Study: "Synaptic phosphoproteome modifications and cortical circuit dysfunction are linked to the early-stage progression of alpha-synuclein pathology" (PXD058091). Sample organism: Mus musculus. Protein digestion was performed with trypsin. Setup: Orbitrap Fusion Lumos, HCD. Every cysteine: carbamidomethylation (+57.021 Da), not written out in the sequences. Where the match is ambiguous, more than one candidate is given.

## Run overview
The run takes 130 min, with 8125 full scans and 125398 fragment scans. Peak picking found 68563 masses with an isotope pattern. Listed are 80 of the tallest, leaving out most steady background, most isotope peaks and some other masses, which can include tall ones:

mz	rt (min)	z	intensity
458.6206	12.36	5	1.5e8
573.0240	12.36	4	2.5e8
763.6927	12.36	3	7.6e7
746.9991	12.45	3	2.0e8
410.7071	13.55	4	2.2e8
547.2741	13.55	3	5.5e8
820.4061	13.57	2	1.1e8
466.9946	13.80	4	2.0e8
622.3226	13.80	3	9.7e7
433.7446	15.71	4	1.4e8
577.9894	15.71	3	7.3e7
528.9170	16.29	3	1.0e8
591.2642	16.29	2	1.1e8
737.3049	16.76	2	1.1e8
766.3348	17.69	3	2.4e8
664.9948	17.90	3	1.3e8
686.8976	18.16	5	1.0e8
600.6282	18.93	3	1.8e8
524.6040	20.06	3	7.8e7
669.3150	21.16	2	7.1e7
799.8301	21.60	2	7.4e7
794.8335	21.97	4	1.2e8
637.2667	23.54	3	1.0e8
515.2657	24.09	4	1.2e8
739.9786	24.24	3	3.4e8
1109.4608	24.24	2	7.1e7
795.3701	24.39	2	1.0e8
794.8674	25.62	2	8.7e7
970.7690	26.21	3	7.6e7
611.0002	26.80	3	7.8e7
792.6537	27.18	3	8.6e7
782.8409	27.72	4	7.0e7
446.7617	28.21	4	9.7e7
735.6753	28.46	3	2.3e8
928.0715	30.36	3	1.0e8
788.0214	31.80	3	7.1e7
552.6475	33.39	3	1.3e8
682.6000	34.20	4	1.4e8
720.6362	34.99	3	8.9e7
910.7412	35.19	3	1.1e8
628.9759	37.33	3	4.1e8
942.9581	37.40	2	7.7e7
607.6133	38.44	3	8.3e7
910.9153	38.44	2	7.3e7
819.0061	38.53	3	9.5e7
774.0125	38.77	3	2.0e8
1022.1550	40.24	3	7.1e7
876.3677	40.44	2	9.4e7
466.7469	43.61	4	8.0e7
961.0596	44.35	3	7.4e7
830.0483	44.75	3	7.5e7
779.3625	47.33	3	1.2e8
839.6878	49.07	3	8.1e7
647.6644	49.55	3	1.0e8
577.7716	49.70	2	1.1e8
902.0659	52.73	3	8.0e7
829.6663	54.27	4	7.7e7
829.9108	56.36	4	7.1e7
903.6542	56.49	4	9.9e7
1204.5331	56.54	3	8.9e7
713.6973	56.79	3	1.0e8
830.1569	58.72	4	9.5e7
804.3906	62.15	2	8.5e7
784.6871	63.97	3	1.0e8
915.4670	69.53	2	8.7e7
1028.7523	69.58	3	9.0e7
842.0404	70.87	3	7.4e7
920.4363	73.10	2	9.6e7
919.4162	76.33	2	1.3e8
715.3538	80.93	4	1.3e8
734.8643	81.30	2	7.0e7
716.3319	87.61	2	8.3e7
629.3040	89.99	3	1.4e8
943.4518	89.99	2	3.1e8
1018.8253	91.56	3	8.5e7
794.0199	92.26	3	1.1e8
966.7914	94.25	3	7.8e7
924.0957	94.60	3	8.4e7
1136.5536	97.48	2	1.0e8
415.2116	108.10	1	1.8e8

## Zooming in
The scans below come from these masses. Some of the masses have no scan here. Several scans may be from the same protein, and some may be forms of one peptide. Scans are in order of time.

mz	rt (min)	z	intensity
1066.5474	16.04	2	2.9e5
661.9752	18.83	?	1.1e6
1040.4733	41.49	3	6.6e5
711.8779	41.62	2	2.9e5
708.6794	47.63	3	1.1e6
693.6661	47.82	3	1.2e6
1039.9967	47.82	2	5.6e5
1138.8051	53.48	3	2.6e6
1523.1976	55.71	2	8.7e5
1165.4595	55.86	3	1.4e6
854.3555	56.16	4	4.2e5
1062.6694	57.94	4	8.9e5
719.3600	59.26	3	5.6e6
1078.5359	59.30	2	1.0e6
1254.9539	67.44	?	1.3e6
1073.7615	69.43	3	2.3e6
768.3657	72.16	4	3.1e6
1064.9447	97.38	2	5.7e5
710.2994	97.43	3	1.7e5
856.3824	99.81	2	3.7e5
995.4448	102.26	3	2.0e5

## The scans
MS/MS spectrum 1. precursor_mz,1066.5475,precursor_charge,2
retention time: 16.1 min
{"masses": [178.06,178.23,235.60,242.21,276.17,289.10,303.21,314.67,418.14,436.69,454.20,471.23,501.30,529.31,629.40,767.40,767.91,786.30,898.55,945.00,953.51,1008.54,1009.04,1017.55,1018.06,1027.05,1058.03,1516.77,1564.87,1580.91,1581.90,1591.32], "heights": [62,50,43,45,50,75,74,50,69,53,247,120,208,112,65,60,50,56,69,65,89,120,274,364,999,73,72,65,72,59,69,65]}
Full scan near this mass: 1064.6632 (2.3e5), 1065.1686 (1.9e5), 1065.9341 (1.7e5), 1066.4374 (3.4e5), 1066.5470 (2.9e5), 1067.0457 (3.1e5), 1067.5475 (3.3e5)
Peptide call: [Gln->pyro-Glu]-QRADS[Phospho]RESLKPATKPVASK
Assignment confidence: 30%
Competing matches: [Gln->pyro-Glu]-QRADSRES[Phospho]LKPATKPVASK (25%); [Gln->pyro-Glu]-QRADSRESLKPAT[Phospho]KPVASK (5%)
These differ only in where the modification sits.
From: Microtubule-associated protein 1B (Map1b, P14873), if the peptide is right
Ion assignments, assuming the first: 454.20 [b4], 501.30 [y5], 629.40 [y6], 767.40 [b14-H3PO4++], 898.55 [y9], 1017.55 [precursor-H3PO4++], 1058.03 [precursor-NH3++], 1580.91 [y15-H3PO4], 1581.90 [y15-H3PO4 iso1]

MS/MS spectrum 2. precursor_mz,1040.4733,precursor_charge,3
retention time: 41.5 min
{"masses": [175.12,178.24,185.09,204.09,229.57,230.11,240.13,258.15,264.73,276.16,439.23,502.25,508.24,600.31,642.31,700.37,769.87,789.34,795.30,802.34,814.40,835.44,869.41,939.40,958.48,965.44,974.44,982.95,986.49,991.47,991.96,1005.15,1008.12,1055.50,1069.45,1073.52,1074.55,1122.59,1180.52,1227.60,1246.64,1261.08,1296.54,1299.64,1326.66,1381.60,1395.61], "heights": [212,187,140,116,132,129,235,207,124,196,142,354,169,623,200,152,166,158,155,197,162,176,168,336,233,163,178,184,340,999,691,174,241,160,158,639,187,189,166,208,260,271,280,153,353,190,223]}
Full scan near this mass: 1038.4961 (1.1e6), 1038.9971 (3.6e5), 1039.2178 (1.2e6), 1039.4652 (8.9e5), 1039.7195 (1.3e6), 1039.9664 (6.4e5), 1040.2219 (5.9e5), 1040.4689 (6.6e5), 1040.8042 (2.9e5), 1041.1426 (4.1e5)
Peptide call: VSAEGEARSVSPGVTQAVVEEHCAS[Phospho]PEEK
Assignment confidence: 90%
From: Microtubule-associated protein 1B (Map1b, P14873)
Ion assignments: 240.13 [b3-H2O], 258.15 [b3], 276.16 [y2], 502.25 [y4], 642.31 [y6-H3PO4], 769.87 [b16-NH3++], 802.34 [y7-H3PO4], 869.41 [b9-H2O], 939.40 [y8-H3PO4], 986.49 [b10], 1055.50 [b11-H2O], 1073.52 [b11], 1227.60 [b13], 1326.66 [b14], 1395.61 [y12-H3PO4]

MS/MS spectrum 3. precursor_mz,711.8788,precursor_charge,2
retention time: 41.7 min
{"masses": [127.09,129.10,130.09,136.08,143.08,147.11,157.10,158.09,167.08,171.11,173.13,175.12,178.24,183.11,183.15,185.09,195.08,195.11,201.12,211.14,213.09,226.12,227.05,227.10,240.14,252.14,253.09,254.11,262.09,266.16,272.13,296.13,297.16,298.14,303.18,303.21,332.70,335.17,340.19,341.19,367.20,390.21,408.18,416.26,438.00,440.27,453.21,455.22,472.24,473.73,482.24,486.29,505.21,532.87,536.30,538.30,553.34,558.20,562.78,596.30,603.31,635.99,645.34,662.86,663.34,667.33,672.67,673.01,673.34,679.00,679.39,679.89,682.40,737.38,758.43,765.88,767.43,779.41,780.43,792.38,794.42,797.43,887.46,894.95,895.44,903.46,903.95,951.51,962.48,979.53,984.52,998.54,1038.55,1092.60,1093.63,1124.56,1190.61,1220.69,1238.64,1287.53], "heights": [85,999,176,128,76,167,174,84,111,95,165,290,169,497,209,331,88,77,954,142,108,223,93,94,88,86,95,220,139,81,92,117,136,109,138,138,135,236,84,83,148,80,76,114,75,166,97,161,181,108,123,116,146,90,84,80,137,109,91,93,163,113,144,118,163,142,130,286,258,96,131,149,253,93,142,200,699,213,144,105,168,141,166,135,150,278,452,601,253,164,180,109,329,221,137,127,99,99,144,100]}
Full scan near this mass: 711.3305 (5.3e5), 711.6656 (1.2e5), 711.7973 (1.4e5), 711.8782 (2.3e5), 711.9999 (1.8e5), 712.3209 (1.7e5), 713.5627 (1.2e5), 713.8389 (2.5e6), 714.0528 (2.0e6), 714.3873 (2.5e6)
Peptide call: SPSLSPSPPSPIEK
Assignment confidence: 99%
From: Microtubule-associated protein 1B (Map1b, P14873)
Ion assignments: 129.10 [y1-H2O], 130.09 [y1-NH3], 147.11 [y1], 157.10 [a2], 167.08 [b2-H2O], 185.09 [b2], 254.11 [b3-H2O], 272.13 [b3], 367.20 [b4-H2O], 472.24 [b5], 486.29 [y4], 767.43 [y7], 951.51 [y9], 1038.55 [y10]

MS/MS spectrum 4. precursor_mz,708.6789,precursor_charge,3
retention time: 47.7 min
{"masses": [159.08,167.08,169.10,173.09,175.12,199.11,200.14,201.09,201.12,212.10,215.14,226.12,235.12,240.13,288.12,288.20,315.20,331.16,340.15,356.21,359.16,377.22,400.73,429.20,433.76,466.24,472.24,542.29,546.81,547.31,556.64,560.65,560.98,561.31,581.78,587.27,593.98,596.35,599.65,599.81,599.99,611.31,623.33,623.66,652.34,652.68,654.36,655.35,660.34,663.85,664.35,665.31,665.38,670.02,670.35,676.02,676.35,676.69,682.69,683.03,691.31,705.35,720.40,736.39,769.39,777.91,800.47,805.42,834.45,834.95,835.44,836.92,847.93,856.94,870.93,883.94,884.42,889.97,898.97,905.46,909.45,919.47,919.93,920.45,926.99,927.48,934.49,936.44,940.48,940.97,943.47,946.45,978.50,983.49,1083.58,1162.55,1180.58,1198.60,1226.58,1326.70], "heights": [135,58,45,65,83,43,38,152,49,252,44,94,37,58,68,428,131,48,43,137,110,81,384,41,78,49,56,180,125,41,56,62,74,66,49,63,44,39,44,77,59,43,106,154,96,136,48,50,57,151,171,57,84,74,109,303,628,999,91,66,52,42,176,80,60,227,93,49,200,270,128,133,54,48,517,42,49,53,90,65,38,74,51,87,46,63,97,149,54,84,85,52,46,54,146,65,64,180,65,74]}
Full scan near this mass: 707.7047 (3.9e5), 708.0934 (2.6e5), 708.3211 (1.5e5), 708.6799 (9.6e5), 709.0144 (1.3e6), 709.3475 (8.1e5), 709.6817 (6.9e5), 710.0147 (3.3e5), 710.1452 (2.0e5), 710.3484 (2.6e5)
Peptide call: ASAELDIKDVS[Phospho]DERLSPAK
Assignment confidence: 98%
From: Microtubule-associated protein 1B (Map1b, P14873)
Ion assignments: 159.08 [b2], 200.14 [y2-H2O], 201.12 [y2-NH3], 212.10 [b3-H2O], 288.12 [SAE internal], 315.20 [y3], 331.16 [a4], 359.16 [b4], 400.73 [y7++], 429.20 [AELD internal], 472.24 [b5], 542.29 [y10-H3PO4++], 587.27 [b6], 599.81 [y11-H3PO4++], 663.85 [y12-H3PO4++], 664.35 [y12-H3PO4++ iso1], 676.02 [precursor-H3PO4+++], 676.35 [precursor-H3PO4+++ iso1], 676.69 [precursor-H3PO4+++ iso2], 720.40 [y13-H3PO4++], 769.39 [y13++], 777.91 [y14-H3PO4++], 800.47 [y7], 834.45 [y15-H3PO4++], 834.95 [y15-H3PO4++ iso1], 898.97 [y16-H3PO4++], 934.49 [y17-H3PO4++], 940.48 [b18-H3PO4++], 943.47 [b9], 983.49 [y17++], 1083.58 [y10-H3PO4], 1198.60 [y11-H3PO4], 1226.58 [b12-H3PO4], 1326.70 [y12-H3PO4]

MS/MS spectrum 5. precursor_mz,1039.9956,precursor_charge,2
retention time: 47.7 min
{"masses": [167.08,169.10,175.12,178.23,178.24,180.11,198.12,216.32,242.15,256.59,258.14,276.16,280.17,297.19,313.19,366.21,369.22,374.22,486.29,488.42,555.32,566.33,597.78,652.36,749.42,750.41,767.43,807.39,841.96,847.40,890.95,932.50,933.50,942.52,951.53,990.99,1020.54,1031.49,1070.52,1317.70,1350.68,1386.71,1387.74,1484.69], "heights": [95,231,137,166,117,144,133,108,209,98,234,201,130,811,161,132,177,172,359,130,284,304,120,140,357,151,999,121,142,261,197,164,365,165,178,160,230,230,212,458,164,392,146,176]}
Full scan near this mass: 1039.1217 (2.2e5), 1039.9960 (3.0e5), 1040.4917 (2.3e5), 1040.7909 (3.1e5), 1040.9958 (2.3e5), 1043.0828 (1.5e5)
Peptide call: LSPAKS[Phospho]PSLSPSPPS[Phospho]PIEK
Assignment confidence: 90%
Competing matches: LSPAKS[Phospho]PSLSPS[Phospho]PPSPIEK (5%)
These differ only in where the modification sits.
From: Microtubule-associated protein 1B (Map1b, P14873)
Ion assignments, assuming the first: 169.10 [PA internal], 258.14 [y2-H2O], 276.16 [y2], 280.17 [b3-H2O], 297.19 [PAK internal], 369.22 [b4], 555.32 [y5-H3PO4], 566.33 [b6-H3PO4], 749.42 [y7-H3PO4], 750.41 [b8-H3PO4], 847.40 [y7], 890.95 [y17-H3PO4++], 1020.54 [y10-H3PO4], 1031.49 [y9], 1317.70 [y13-H3PO4]

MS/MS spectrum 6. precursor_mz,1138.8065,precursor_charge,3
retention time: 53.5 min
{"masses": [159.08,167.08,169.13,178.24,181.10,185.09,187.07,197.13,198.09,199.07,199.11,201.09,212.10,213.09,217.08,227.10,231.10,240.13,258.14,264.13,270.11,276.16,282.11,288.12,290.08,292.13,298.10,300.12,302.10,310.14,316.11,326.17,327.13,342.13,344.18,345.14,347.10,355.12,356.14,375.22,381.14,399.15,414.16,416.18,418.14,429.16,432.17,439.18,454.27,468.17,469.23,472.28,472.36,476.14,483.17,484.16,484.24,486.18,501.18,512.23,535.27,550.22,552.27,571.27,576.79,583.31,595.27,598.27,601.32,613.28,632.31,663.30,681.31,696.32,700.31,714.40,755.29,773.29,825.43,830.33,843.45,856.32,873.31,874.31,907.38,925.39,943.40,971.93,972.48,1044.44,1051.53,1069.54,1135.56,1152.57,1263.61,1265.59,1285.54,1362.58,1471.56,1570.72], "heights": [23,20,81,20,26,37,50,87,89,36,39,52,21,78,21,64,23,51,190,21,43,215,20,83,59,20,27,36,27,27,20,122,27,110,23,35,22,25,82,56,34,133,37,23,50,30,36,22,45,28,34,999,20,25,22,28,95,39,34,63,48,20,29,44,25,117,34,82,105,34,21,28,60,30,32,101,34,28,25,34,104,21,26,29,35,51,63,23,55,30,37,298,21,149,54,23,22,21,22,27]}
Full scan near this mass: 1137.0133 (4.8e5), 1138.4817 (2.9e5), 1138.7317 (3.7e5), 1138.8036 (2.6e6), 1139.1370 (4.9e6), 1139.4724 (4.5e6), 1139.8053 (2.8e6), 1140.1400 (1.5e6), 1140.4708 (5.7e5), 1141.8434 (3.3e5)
Peptide call: GSAESPDEGITTTEGEGECEQT[Phospho]PEELEPVEK
Assignment confidence: 98%
From: Microtubule-associated protein 1B (Map1b, P14873)
Ion assignments: 159.08 [SA internal], 167.08 [SP-H2O internal], 169.13 [PV-CO internal], 185.09 [SP internal], 187.07 [EG internal], 197.13 [PV internal], 198.09 [b3-H2O], 199.07 [ES-H2O internal], 199.11 [PE-CO internal], 201.09 [AE internal], 213.09 [PD internal], 217.08 [ES internal], 227.10 [PE internal], 231.10 [TE internal], 258.14 [y2-H2O], 270.11 [SAE-H2O internal], 276.16 [y2], 282.11 [SPD-H2O internal], 288.12 [SAE internal], 290.08 [EC internal], 298.10 [EGE-H2O internal], 300.12 [SPD internal], 302.10 [DEG internal], 316.11 [EGE internal], 326.17 [EPV internal], 327.13 [b4-H2O], 342.13 [PDE internal], 345.14 [b4], 347.10 [GEC internal], 356.14 [PEE internal], 375.22 [y3], 399.15 [PDEG internal], 414.16 [b5-H2O], 418.14 [CEQ internal], 429.16 [ESPD internal], 432.17 [b5], 454.27 [y4-H2O], 469.23 [PEEL internal], 472.28 [y4], 476.14 [EGEC internal], 512.23 [PDEGI internal], 535.27 [y9++], 576.79 [y10-H3PO4++], 583.31 [y5-H2O], 598.27 [PEELE internal], 601.32 [y5], 613.28 [PDEGIT internal], 714.40 [y6], 755.29 [b8-H2O], 773.29 [b8], 825.43 [y7-H2O], 843.45 [y7], 925.39 [b10-H2O], 943.40 [b10], 1044.44 [b11], 1051.53 [y9-H2O], 1069.54 [y9], 1152.57 [y10-H3PO4]

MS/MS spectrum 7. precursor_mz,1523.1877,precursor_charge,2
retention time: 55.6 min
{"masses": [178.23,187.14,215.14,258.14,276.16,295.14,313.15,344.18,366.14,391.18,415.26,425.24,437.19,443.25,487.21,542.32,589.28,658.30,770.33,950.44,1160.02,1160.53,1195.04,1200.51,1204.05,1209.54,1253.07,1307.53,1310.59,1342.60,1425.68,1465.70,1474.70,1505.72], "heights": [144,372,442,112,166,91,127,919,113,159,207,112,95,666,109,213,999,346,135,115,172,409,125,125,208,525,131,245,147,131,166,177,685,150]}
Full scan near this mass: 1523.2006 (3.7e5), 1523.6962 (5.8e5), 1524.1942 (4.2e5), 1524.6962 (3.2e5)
Peptide call: TLEVVSPSQSVTGSAGHTPYYQS[Phospho]PTDEK
Assignment confidence: 90%
From: Microtubule-associated protein 1B (Map1b, P14873)
Ion assignments: 187.14 [a2], 215.14 [b2], 258.14 [y2-H2O], 276.16 [y2], 295.14 [PSQ-H2O internal], 313.15 [PSQ internal], 344.18 [b3], 391.18 [y3], 415.26 [a4], 425.24 [b4-H2O], 443.25 [b4], 542.32 [b5], 589.28 [y5], 658.30 [y6-H3PO4], 1160.02 [y22-H3PO4++], 1160.53 [y22-H3PO4++ iso1], 1200.51 [y22-NH3++], 1209.54 [y10-H3PO4], 1253.07 [y24-H3PO4++], 1307.53 [y10], 1310.59 [y11-H3PO4], 1342.60 [y25-H2O++]

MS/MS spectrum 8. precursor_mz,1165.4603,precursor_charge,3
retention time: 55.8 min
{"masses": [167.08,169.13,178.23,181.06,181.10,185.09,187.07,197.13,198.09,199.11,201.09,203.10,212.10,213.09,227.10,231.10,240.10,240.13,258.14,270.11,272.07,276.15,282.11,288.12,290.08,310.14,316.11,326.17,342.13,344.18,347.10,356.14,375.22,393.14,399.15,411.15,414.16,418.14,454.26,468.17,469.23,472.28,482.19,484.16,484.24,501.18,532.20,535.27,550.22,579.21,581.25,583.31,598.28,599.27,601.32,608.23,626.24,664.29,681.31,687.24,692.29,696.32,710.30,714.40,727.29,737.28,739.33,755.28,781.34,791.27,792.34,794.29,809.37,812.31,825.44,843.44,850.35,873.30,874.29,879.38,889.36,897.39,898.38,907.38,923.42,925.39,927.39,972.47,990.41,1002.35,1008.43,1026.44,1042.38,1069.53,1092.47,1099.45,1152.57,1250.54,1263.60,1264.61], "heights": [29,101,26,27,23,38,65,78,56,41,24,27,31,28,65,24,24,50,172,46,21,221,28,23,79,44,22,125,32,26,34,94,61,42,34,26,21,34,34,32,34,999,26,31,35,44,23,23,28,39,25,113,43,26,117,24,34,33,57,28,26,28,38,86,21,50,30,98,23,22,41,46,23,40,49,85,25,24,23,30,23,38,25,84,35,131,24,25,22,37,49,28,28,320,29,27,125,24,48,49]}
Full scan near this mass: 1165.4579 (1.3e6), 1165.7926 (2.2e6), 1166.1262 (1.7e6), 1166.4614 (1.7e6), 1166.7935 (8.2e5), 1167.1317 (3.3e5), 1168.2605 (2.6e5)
Against scan 6, the neutral mass is about 79.96 Da heavier. The peaks in common include that scan's y2, y3, y4, y5, y6, y7, y9 and y9++.
Peptide call: GSAES[Phospho]PDEGITTTEGEGECEQT[Phospho]PEELEPVEK
Assignment confidence: 80%
Competing matches: GS[Phospho]AESPDEGITTTEGEGECEQT[Phospho]PEELEPVEK (15%)
These differ only in where the modification sits.
From: Microtubule-associated protein 1B (Map1b, P14873)
Ion assignments, assuming the first: 169.13 [PV-CO internal], 185.09 [PD-CO internal], 187.07 [EG internal], 197.13 [PV internal], 198.09 [b3-H2O], 199.11 [PE-CO internal], 201.09 [AE internal], 203.10 [TT internal], 213.09 [PD internal], 227.10 [PE internal], 231.10 [TE internal], 258.14 [y2-H2O], 270.11 [SAE-H2O internal], 272.07 [EC-H2O internal], 276.15 [y2], 288.12 [SAE internal], 290.08 [EC internal], 316.11 [EGE internal], 326.17 [EPV internal], 342.13 [PDE internal], 347.10 [GEC internal], 356.14 [PEE internal], 375.22 [y3], 399.15 [PDEG internal], 414.16 [b5-H3PO4], 418.14 [CEQ internal], 454.26 [y4-H2O], 472.28 [y4], 535.27 [y9++], 583.31 [y5-H2O], 601.32 [y5], 626.24 [b7-H3PO4], 714.40 [y6], 755.28 [b8-H3PO4], 812.31 [b9-H3PO4], 825.44 [y7-H2O], 843.44 [y7], 925.39 [b10-H3PO4], 927.39 [y15++], 972.47 [y8], 1026.44 [b11-H3PO4], 1069.53 [y9], 1152.57 [y10-H3PO4], 1250.54 [y10]

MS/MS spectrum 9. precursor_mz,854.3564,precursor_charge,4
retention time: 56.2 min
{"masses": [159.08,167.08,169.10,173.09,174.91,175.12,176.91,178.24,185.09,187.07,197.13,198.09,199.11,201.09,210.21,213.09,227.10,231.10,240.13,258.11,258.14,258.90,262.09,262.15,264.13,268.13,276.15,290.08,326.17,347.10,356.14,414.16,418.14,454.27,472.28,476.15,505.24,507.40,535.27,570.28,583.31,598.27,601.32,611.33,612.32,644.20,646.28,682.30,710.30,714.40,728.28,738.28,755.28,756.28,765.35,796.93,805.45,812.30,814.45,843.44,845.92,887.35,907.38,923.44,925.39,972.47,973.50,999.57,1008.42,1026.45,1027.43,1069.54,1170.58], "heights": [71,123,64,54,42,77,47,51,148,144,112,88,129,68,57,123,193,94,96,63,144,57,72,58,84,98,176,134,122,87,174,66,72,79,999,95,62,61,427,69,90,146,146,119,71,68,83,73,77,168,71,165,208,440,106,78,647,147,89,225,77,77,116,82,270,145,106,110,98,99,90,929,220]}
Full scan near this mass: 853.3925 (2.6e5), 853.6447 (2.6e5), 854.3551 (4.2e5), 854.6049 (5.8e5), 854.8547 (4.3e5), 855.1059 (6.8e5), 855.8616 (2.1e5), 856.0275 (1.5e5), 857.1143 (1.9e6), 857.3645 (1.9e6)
The same neutral mass as scan 6, in a different charge state, but 3 min later. A modification may sit on another residue here, which would move the fragments between the two sites. Shared peaks include scan 6's y2, y4, y5, y6, y7, y9 and y9++.
Peptide call: GSAES[Phospho]PDEGITTTEGEGECEQTPEELEPVEK
Assignment confidence: 75%
Competing matches: GS[Phospho]AESPDEGITTTEGEGECEQTPEELEPVEK (10%)
These differ only in where the modification sits.
From: Microtubule-associated protein 1B (Map1b, P14873)
Ion assignments, assuming the first: 159.08 [SA internal], 173.09 [AE-CO internal], 185.09 [PD-CO internal], 187.07 [EG internal], 197.13 [PV internal], 198.09 [b3-H2O], 199.11 [TP internal], 201.09 [AE internal], 213.09 [PD internal], 227.10 [PE internal], 231.10 [TE internal], 258.11 [EQ internal], 258.14 [y2-H2O], 262.09 [EC-CO internal], 276.15 [y2], 290.08 [EC internal], 326.17 [EPV internal], 347.10 [GEC internal], 356.14 [PEE internal], 414.16 [b5-H3PO4], 418.14 [CEQ internal], 472.28 [y4], 476.15 [EGEC internal], 535.27 [y9++], 583.31 [y5-H2O], 598.27 [PEELE internal], 601.32 [y5], 714.40 [y6], 755.28 [b8-H3PO4], 812.30 [b9-H3PO4], 843.44 [y7], 925.39 [b10-H3PO4], 1069.54 [y9], 1170.58 [y10]

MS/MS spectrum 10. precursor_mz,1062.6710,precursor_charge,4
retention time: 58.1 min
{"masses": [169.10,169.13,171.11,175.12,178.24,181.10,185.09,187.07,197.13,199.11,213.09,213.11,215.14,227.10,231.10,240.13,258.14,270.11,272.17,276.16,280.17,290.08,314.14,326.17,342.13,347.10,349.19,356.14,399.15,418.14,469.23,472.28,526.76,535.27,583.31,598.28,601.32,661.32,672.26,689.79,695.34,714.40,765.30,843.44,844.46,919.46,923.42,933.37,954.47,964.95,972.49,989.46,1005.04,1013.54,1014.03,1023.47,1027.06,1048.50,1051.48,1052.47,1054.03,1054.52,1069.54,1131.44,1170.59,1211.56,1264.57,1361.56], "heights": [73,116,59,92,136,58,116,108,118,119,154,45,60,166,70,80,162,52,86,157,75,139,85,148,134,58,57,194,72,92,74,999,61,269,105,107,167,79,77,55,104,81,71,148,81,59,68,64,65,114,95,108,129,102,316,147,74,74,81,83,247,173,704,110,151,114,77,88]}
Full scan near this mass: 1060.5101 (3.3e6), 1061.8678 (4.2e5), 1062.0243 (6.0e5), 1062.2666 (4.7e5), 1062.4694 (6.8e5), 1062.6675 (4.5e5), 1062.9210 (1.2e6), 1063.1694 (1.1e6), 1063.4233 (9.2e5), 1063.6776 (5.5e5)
Peptide call: ETEVS[Phospho]KGS[Phospho]AES[Phospho]PDEGITTTEGEGECEQTPEELEPVEK
Assignment confidence: 15%
Competing matches: ETEVSKGS[Phospho]AES[Phospho]PDEGIT[Phospho]TTEGEGECEQTPEELEPVEK (10%); ETEVS[Phospho]KGSAES[Phospho]PDEGIT[Phospho]TTEGEGECEQTPEELEPVEK (10%); ETEVSKGS[Phospho]AES[Phospho]PDEGITT[Phospho]TEGEGECEQTPEELEPVEK (10%)
These differ only in where the modification sits.
From: Microtubule-associated protein 1B (Map1b, P14873), if the peptide is right
Ion assignments, assuming the first: 169.13 [PV-CO internal], 171.11 [GI internal], 181.10 [TP-H2O internal], 187.07 [EG internal], 197.13 [PV internal], 199.11 [TP internal], 213.09 [b2-H2O], 227.10 [PE internal], 231.10 [b2], 258.14 [y2-H2O], 276.16 [y2], 290.08 [EC internal], 326.17 [EPV internal], 342.13 [b3-H2O], 347.10 [GEC internal], 356.14 [PEE internal], 399.15 [PDEG internal], 418.14 [CEQ internal], 469.23 [PEEL internal], 472.28 [y4], 526.76 [y9-NH3++], 535.27 [y9++], 583.31 [y5-H2O], 598.28 [PEELE internal], 601.32 [y5], 714.40 [y6], 843.44 [y7], 954.47 [y8-H2O], 972.49 [y8], 1069.54 [y9], 1170.59 [y10]

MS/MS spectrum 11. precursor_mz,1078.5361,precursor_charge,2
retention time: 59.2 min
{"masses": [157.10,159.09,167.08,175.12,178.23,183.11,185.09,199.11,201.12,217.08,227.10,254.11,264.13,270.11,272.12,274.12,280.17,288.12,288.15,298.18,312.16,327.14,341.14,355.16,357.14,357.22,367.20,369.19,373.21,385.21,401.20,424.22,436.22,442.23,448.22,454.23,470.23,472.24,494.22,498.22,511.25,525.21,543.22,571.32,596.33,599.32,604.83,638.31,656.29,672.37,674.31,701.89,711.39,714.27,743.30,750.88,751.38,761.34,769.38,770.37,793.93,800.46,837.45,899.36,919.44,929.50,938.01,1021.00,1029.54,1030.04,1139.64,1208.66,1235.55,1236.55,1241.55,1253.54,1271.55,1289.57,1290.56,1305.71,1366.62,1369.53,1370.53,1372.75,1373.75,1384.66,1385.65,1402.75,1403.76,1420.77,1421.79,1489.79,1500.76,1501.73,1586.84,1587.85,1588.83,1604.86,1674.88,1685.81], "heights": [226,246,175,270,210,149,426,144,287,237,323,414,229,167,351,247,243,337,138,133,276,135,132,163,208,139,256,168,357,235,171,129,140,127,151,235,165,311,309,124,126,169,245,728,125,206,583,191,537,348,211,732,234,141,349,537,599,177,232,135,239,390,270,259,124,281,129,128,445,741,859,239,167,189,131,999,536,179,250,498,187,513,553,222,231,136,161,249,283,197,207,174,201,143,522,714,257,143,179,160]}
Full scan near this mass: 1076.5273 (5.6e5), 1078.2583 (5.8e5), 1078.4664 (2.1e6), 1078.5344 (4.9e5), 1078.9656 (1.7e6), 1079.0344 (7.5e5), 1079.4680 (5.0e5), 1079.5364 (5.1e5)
Relative to scan 3, the neutral mass is about 733.31 Da heavier. The peaks in common include that scan's b2, b3 and b5. Shifted by that mass: that scan's y7 to 1500.76 (y13 here).
Peptide call: SPSLSPSPPS[Phospho]PIEKTPLGER
Assignment confidence: 99%
From: Microtubule-associated protein 1B (Map1b, P14873)
Ion assignments: 157.10 [a2], 167.08 [b2-H2O], 175.12 [y1], 185.09 [b2], 254.11 [b3-H2O], 272.12 [b3], 280.17 [PSL-H2O internal], 288.15 [SLS internal], 298.18 [PSL internal], 357.22 [a4], 367.20 [b4-H2O], 385.21 [b4], 454.23 [b5-H2O], 472.24 [b5], 571.32 [y5], 604.83 [y11-H3PO4++], 638.31 [b7-H2O], 672.37 [y6], 701.89 [y13-H3PO4++], 750.88 [y13++], 751.38 [y13++ iso1], 793.93 [y15-H3PO4++], 800.46 [y7], 837.45 [y16-H3PO4++], 919.44 [b10-H3PO4], 929.50 [y8], 1029.54 [precursor-H3PO4++], 1030.04 [precursor-H3PO4++ iso1], 1139.64 [y10], 1208.66 [y11-H3PO4], 1305.71 [y12-H3PO4], 1402.75 [y13-H3PO4], 1403.76 [y13-H3PO4 iso1], 1489.79 [y14-H3PO4], 1500.76 [y13], 1586.84 [y15-H3PO4], 1587.85 [y15-H3PO4 iso1]

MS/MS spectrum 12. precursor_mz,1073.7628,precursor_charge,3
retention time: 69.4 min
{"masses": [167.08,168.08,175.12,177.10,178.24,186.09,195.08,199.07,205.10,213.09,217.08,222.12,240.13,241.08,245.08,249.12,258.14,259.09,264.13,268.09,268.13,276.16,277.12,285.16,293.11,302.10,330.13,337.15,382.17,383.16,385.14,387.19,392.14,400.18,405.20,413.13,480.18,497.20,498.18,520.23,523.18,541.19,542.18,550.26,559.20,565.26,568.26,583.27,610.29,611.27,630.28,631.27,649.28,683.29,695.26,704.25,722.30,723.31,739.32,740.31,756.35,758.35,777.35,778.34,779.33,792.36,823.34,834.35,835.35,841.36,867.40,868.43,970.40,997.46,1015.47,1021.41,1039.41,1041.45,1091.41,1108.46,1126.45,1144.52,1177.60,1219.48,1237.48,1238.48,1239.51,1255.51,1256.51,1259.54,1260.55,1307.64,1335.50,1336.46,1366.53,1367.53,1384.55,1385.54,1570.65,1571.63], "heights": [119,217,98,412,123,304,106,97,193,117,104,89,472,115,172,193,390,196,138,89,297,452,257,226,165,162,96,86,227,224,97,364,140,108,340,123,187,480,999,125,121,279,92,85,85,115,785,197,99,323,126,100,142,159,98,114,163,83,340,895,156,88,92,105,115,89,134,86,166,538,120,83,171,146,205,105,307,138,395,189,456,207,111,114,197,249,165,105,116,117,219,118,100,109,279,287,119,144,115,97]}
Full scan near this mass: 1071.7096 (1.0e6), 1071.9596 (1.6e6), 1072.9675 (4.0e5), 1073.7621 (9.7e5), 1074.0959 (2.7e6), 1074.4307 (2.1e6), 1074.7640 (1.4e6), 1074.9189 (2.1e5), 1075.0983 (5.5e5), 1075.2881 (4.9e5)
Peptide call: QGVDDIEKFEDEGAGFEESS[Phospho]ETGDYEEK
Assignment confidence: 85%
Competing matches: QGVDDIEKFEDEGAGFEES[Phospho]SETGDYEEK (15%)
These differ only in where the modification sits.
From: Microtubule-associated protein 1B (Map1b, P14873)
Ion assignments, assuming the first: 168.08 [b2-H2O], 177.10 [GF-CO internal], 186.09 [b2], 199.07 [ES-H2O internal], 205.10 [GF internal], 217.08 [ES internal], 241.08 [EE-H2O internal], 245.08 [ED internal], 249.12 [FE-CO internal], 258.14 [y2-H2O], 259.09 [EE internal], 268.13 [b3-NH3], 276.16 [y2], 277.12 [FE internal], 285.16 [b3], 293.11 [YE internal], 302.10 [DEG internal], 330.13 [VDD internal], 382.17 [b4-H2O], 383.16 [b4-NH3], 387.19 [y3-H2O], 392.14 [FED internal], 400.18 [b4], 405.20 [y3], 497.20 [b5-H2O], 498.18 [b5-NH3], 568.26 [y4], 611.27 [b6-NH3], 683.29 [y5], 722.30 [y6-H2O], 723.31 [b13-NH3++], 739.32 [b7-H2O], 740.31 [y6], 823.34 [y7-H2O], 841.36 [y7], 970.40 [y8], 1015.47 [b9-NH3], 1039.41 [y9-H3PO4], 1126.45 [y10-H3PO4], 1144.52 [b10-NH3], 1259.54 [b11-NH3]

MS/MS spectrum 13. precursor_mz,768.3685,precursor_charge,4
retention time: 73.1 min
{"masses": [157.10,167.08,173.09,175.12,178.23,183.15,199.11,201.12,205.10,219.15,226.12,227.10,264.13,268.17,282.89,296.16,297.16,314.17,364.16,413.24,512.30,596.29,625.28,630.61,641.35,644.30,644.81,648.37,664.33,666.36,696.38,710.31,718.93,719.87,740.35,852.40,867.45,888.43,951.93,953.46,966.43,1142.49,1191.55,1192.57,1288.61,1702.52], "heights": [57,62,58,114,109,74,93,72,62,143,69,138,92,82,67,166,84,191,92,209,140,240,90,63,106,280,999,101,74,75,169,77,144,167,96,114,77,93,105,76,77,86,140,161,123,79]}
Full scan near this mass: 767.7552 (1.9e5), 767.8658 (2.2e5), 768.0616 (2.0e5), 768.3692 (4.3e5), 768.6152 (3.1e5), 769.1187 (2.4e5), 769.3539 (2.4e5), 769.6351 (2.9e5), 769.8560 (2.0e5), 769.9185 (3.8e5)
Peptide call: [Acetyl]-ATVVVEATEPEPSGSIGNPAASTS[Phospho]PSLSHR
Assignment confidence: 50%
Competing matches: [Acetyl]-ATVVVEATEPEPSGSIGNPAAS[Phospho]TSPSLSHR (15%); [Acetyl]-ATVVVEATEPEPSGS[Phospho]IGNPAASTSPSLSHR (10%); [Acetyl]-ATVVVEATEPEPS[Phospho]GSIGNPAASTSPSLSHR (5%)
These differ only in where the modification sits.
From: Microtubule-associated protein 1B (Map1b, P14873), if the peptide is right
Ion assignments, assuming the first: 175.12 [y1], 296.16 [b3-H2O], 314.17 [b3], 413.24 [b4], 512.30 [b5], 641.35 [b6], 696.38 [y6], 710.31 [y21+++], 951.93 [y19++]

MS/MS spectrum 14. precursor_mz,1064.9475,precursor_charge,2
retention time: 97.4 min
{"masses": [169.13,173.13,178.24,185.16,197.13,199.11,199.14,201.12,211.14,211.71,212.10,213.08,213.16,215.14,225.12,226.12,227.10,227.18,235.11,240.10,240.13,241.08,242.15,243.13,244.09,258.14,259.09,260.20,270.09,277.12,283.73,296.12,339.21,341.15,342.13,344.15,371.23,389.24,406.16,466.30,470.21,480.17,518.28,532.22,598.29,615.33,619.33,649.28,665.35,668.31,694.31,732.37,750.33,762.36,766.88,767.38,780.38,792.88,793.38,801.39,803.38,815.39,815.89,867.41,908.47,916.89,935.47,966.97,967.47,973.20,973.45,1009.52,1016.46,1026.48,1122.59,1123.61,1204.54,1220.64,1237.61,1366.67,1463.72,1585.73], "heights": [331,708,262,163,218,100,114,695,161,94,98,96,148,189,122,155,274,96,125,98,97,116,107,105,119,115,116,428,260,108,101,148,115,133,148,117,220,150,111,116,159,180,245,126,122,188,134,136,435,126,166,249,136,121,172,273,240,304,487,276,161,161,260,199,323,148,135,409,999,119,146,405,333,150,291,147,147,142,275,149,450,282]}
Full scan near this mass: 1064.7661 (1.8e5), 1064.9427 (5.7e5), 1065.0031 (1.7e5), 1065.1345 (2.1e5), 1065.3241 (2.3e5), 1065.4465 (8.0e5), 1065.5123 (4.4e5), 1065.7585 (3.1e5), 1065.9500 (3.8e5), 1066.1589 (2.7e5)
Peptide call: SLMS[Phospho]S[Phospho]PEDLTKDFEELK
Assignment confidence: 95%
From: Microtubule-associated protein 1B (Map1b, P14873)
Ion assignments: 173.13 [a2], 201.12 [b2], 260.20 [y2], 342.13 [PED internal], 371.23 [y3-H2O], 389.24 [y3], 406.16 [FEE internal], 518.28 [y4], 665.35 [y5], 732.37 [y12++], 762.36 [y6-H2O], 766.88 [y13-H3PO4++], 767.38 [y13-H3PO4++ iso1], 780.38 [y6], 908.47 [y7], 1009.52 [y8], 1366.67 [y11], 1463.72 [y12]

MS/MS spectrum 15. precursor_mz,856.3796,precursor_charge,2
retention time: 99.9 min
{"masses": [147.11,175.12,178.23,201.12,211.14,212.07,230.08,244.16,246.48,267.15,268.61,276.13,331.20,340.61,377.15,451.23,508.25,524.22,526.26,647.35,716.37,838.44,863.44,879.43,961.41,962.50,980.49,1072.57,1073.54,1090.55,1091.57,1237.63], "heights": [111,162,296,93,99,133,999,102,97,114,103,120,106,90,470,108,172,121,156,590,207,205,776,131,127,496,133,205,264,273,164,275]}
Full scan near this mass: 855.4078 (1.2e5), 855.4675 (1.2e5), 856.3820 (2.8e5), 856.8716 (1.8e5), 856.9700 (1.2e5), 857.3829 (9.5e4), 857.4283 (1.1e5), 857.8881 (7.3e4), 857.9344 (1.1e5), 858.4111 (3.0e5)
Peptide call: DNFFQVFS[Phospho]PVFER
Assignment confidence: 99%
From: DnaJ homolog subfamily C member 2 (Dnajc2, P54103)
Ion assignments: 175.12 [y1], 212.07 [b2-H2O], 230.08 [b2], 276.13 [FQ internal], 377.15 [b3], 451.23 [y3], 647.35 [y5], 716.37 [y6-H3PO4], 863.44 [y7-H3PO4], 961.41 [y7], 962.50 [y8-H3PO4], 1237.63 [y10-H3PO4]

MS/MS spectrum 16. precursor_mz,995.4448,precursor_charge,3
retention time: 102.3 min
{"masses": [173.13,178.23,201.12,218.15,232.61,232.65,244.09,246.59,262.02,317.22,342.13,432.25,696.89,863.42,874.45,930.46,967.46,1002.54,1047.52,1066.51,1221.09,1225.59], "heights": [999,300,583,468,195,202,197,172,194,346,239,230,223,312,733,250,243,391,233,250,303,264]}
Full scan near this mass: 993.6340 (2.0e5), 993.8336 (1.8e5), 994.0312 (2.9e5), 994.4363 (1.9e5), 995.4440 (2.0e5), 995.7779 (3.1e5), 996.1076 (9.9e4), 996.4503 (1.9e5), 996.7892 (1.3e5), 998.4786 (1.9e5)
Peptide call: SLMS[Phospho]S[Phospho]PEDLTKDFEELKAEEIDVAK
Assignment confidence: 50%
Competing matches: SLMSS[Phospho]PEDLT[Phospho]KDFEELKAEEIDVAK (25%); SLMS[Phospho]SPEDLT[Phospho]KDFEELKAEEIDVAK (5%)
These differ only in where the modification sits.
From: Microtubule-associated protein 1B (Map1b, P14873)
Ion assignments, assuming the first: 173.13 [a2], 201.12 [b2], 218.15 [y2], 317.22 [y3], 342.13 [PED internal], 432.25 [y4], 874.45 [y8], 1002.54 [y9]

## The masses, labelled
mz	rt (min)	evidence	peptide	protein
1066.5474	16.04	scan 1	[Gln->pyro-Glu]-QRADS[Phospho]RESLKPATKPVASK (only a guess)	Map1b, if the peptide is right
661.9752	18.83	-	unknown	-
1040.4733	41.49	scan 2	VSAEGEARSVSPGVTQAVVEEHCAS[Phospho]PEEK	Map1b
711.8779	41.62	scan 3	SPSLSPSPPSPIEK	Map1b
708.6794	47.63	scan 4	ASAELDIKDVS[Phospho]DERLSPAK	Map1b
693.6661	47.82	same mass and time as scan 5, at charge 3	LSPAKS[Phospho]PSLSPSPPS[Phospho]PIEK (site uncertain)	Map1b
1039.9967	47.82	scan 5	LSPAKS[Phospho]PSLSPSPPS[Phospho]PIEK (site uncertain)	Map1b
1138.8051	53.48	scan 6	GSAESPDEGITTTEGEGECEQT[Phospho]PEELEPVEK	Map1b
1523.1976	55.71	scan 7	TLEVVSPSQSVTGSAGHTPYYQS[Phospho]PTDEK	Map1b
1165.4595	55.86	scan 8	GSAES[Phospho]PDEGITTTEGEGECEQT[Phospho]PEELEPVEK (site uncertain)	Map1b
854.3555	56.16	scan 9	GSAES[Phospho]PDEGITTTEGEGECEQTPEELEPVEK (site uncertain)	Map1b
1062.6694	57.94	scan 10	ETEVS[Phospho]KGS[Phospho]AES[Phospho]PDEGITTTEGEGECEQTPEELEPVEK (only a guess)	Map1b, if the peptide is right
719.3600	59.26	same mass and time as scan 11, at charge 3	SPSLSPSPPS[Phospho]PIEKTPLGER	Map1b
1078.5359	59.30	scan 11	SPSLSPSPPS[Phospho]PIEKTPLGER	Map1b
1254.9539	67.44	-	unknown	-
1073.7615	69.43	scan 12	QGVDDIEKFEDEGAGFEESS[Phospho]ETGDYEEK (site uncertain)	Map1b
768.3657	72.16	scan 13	[Acetyl]-ATVVVEATEPEPSGSIGNPAASTS[Phospho]PSLSHR (only a guess)	Map1b, if the peptide is right
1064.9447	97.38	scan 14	SLMS[Phospho]S[Phospho]PEDLTKDFEELK	Map1b
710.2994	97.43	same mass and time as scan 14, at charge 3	SLMS[Phospho]S[Phospho]PEDLTKDFEELK	Map1b
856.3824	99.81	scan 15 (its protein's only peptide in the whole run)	DNFFQVFS[Phospho]PVFER	Dnajc2 (rests on one peptide)
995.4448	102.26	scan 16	SLMS[Phospho]S[Phospho]PEDLTKDFEELKAEEIDVAK (site uncertain)	Map1b

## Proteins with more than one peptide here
- Scans 2, 3, 4, 5, 6, 7, 8, 9, 11, 12, 14 and 16: 10 peptides of Microtubule-associated protein 1B (Map1b, P14873). These scans cover residues 825-849, 884-942, 1232-1270 and 1283-1339 of its 2464 residues. Scans 1, 10 and 13 may belong here too.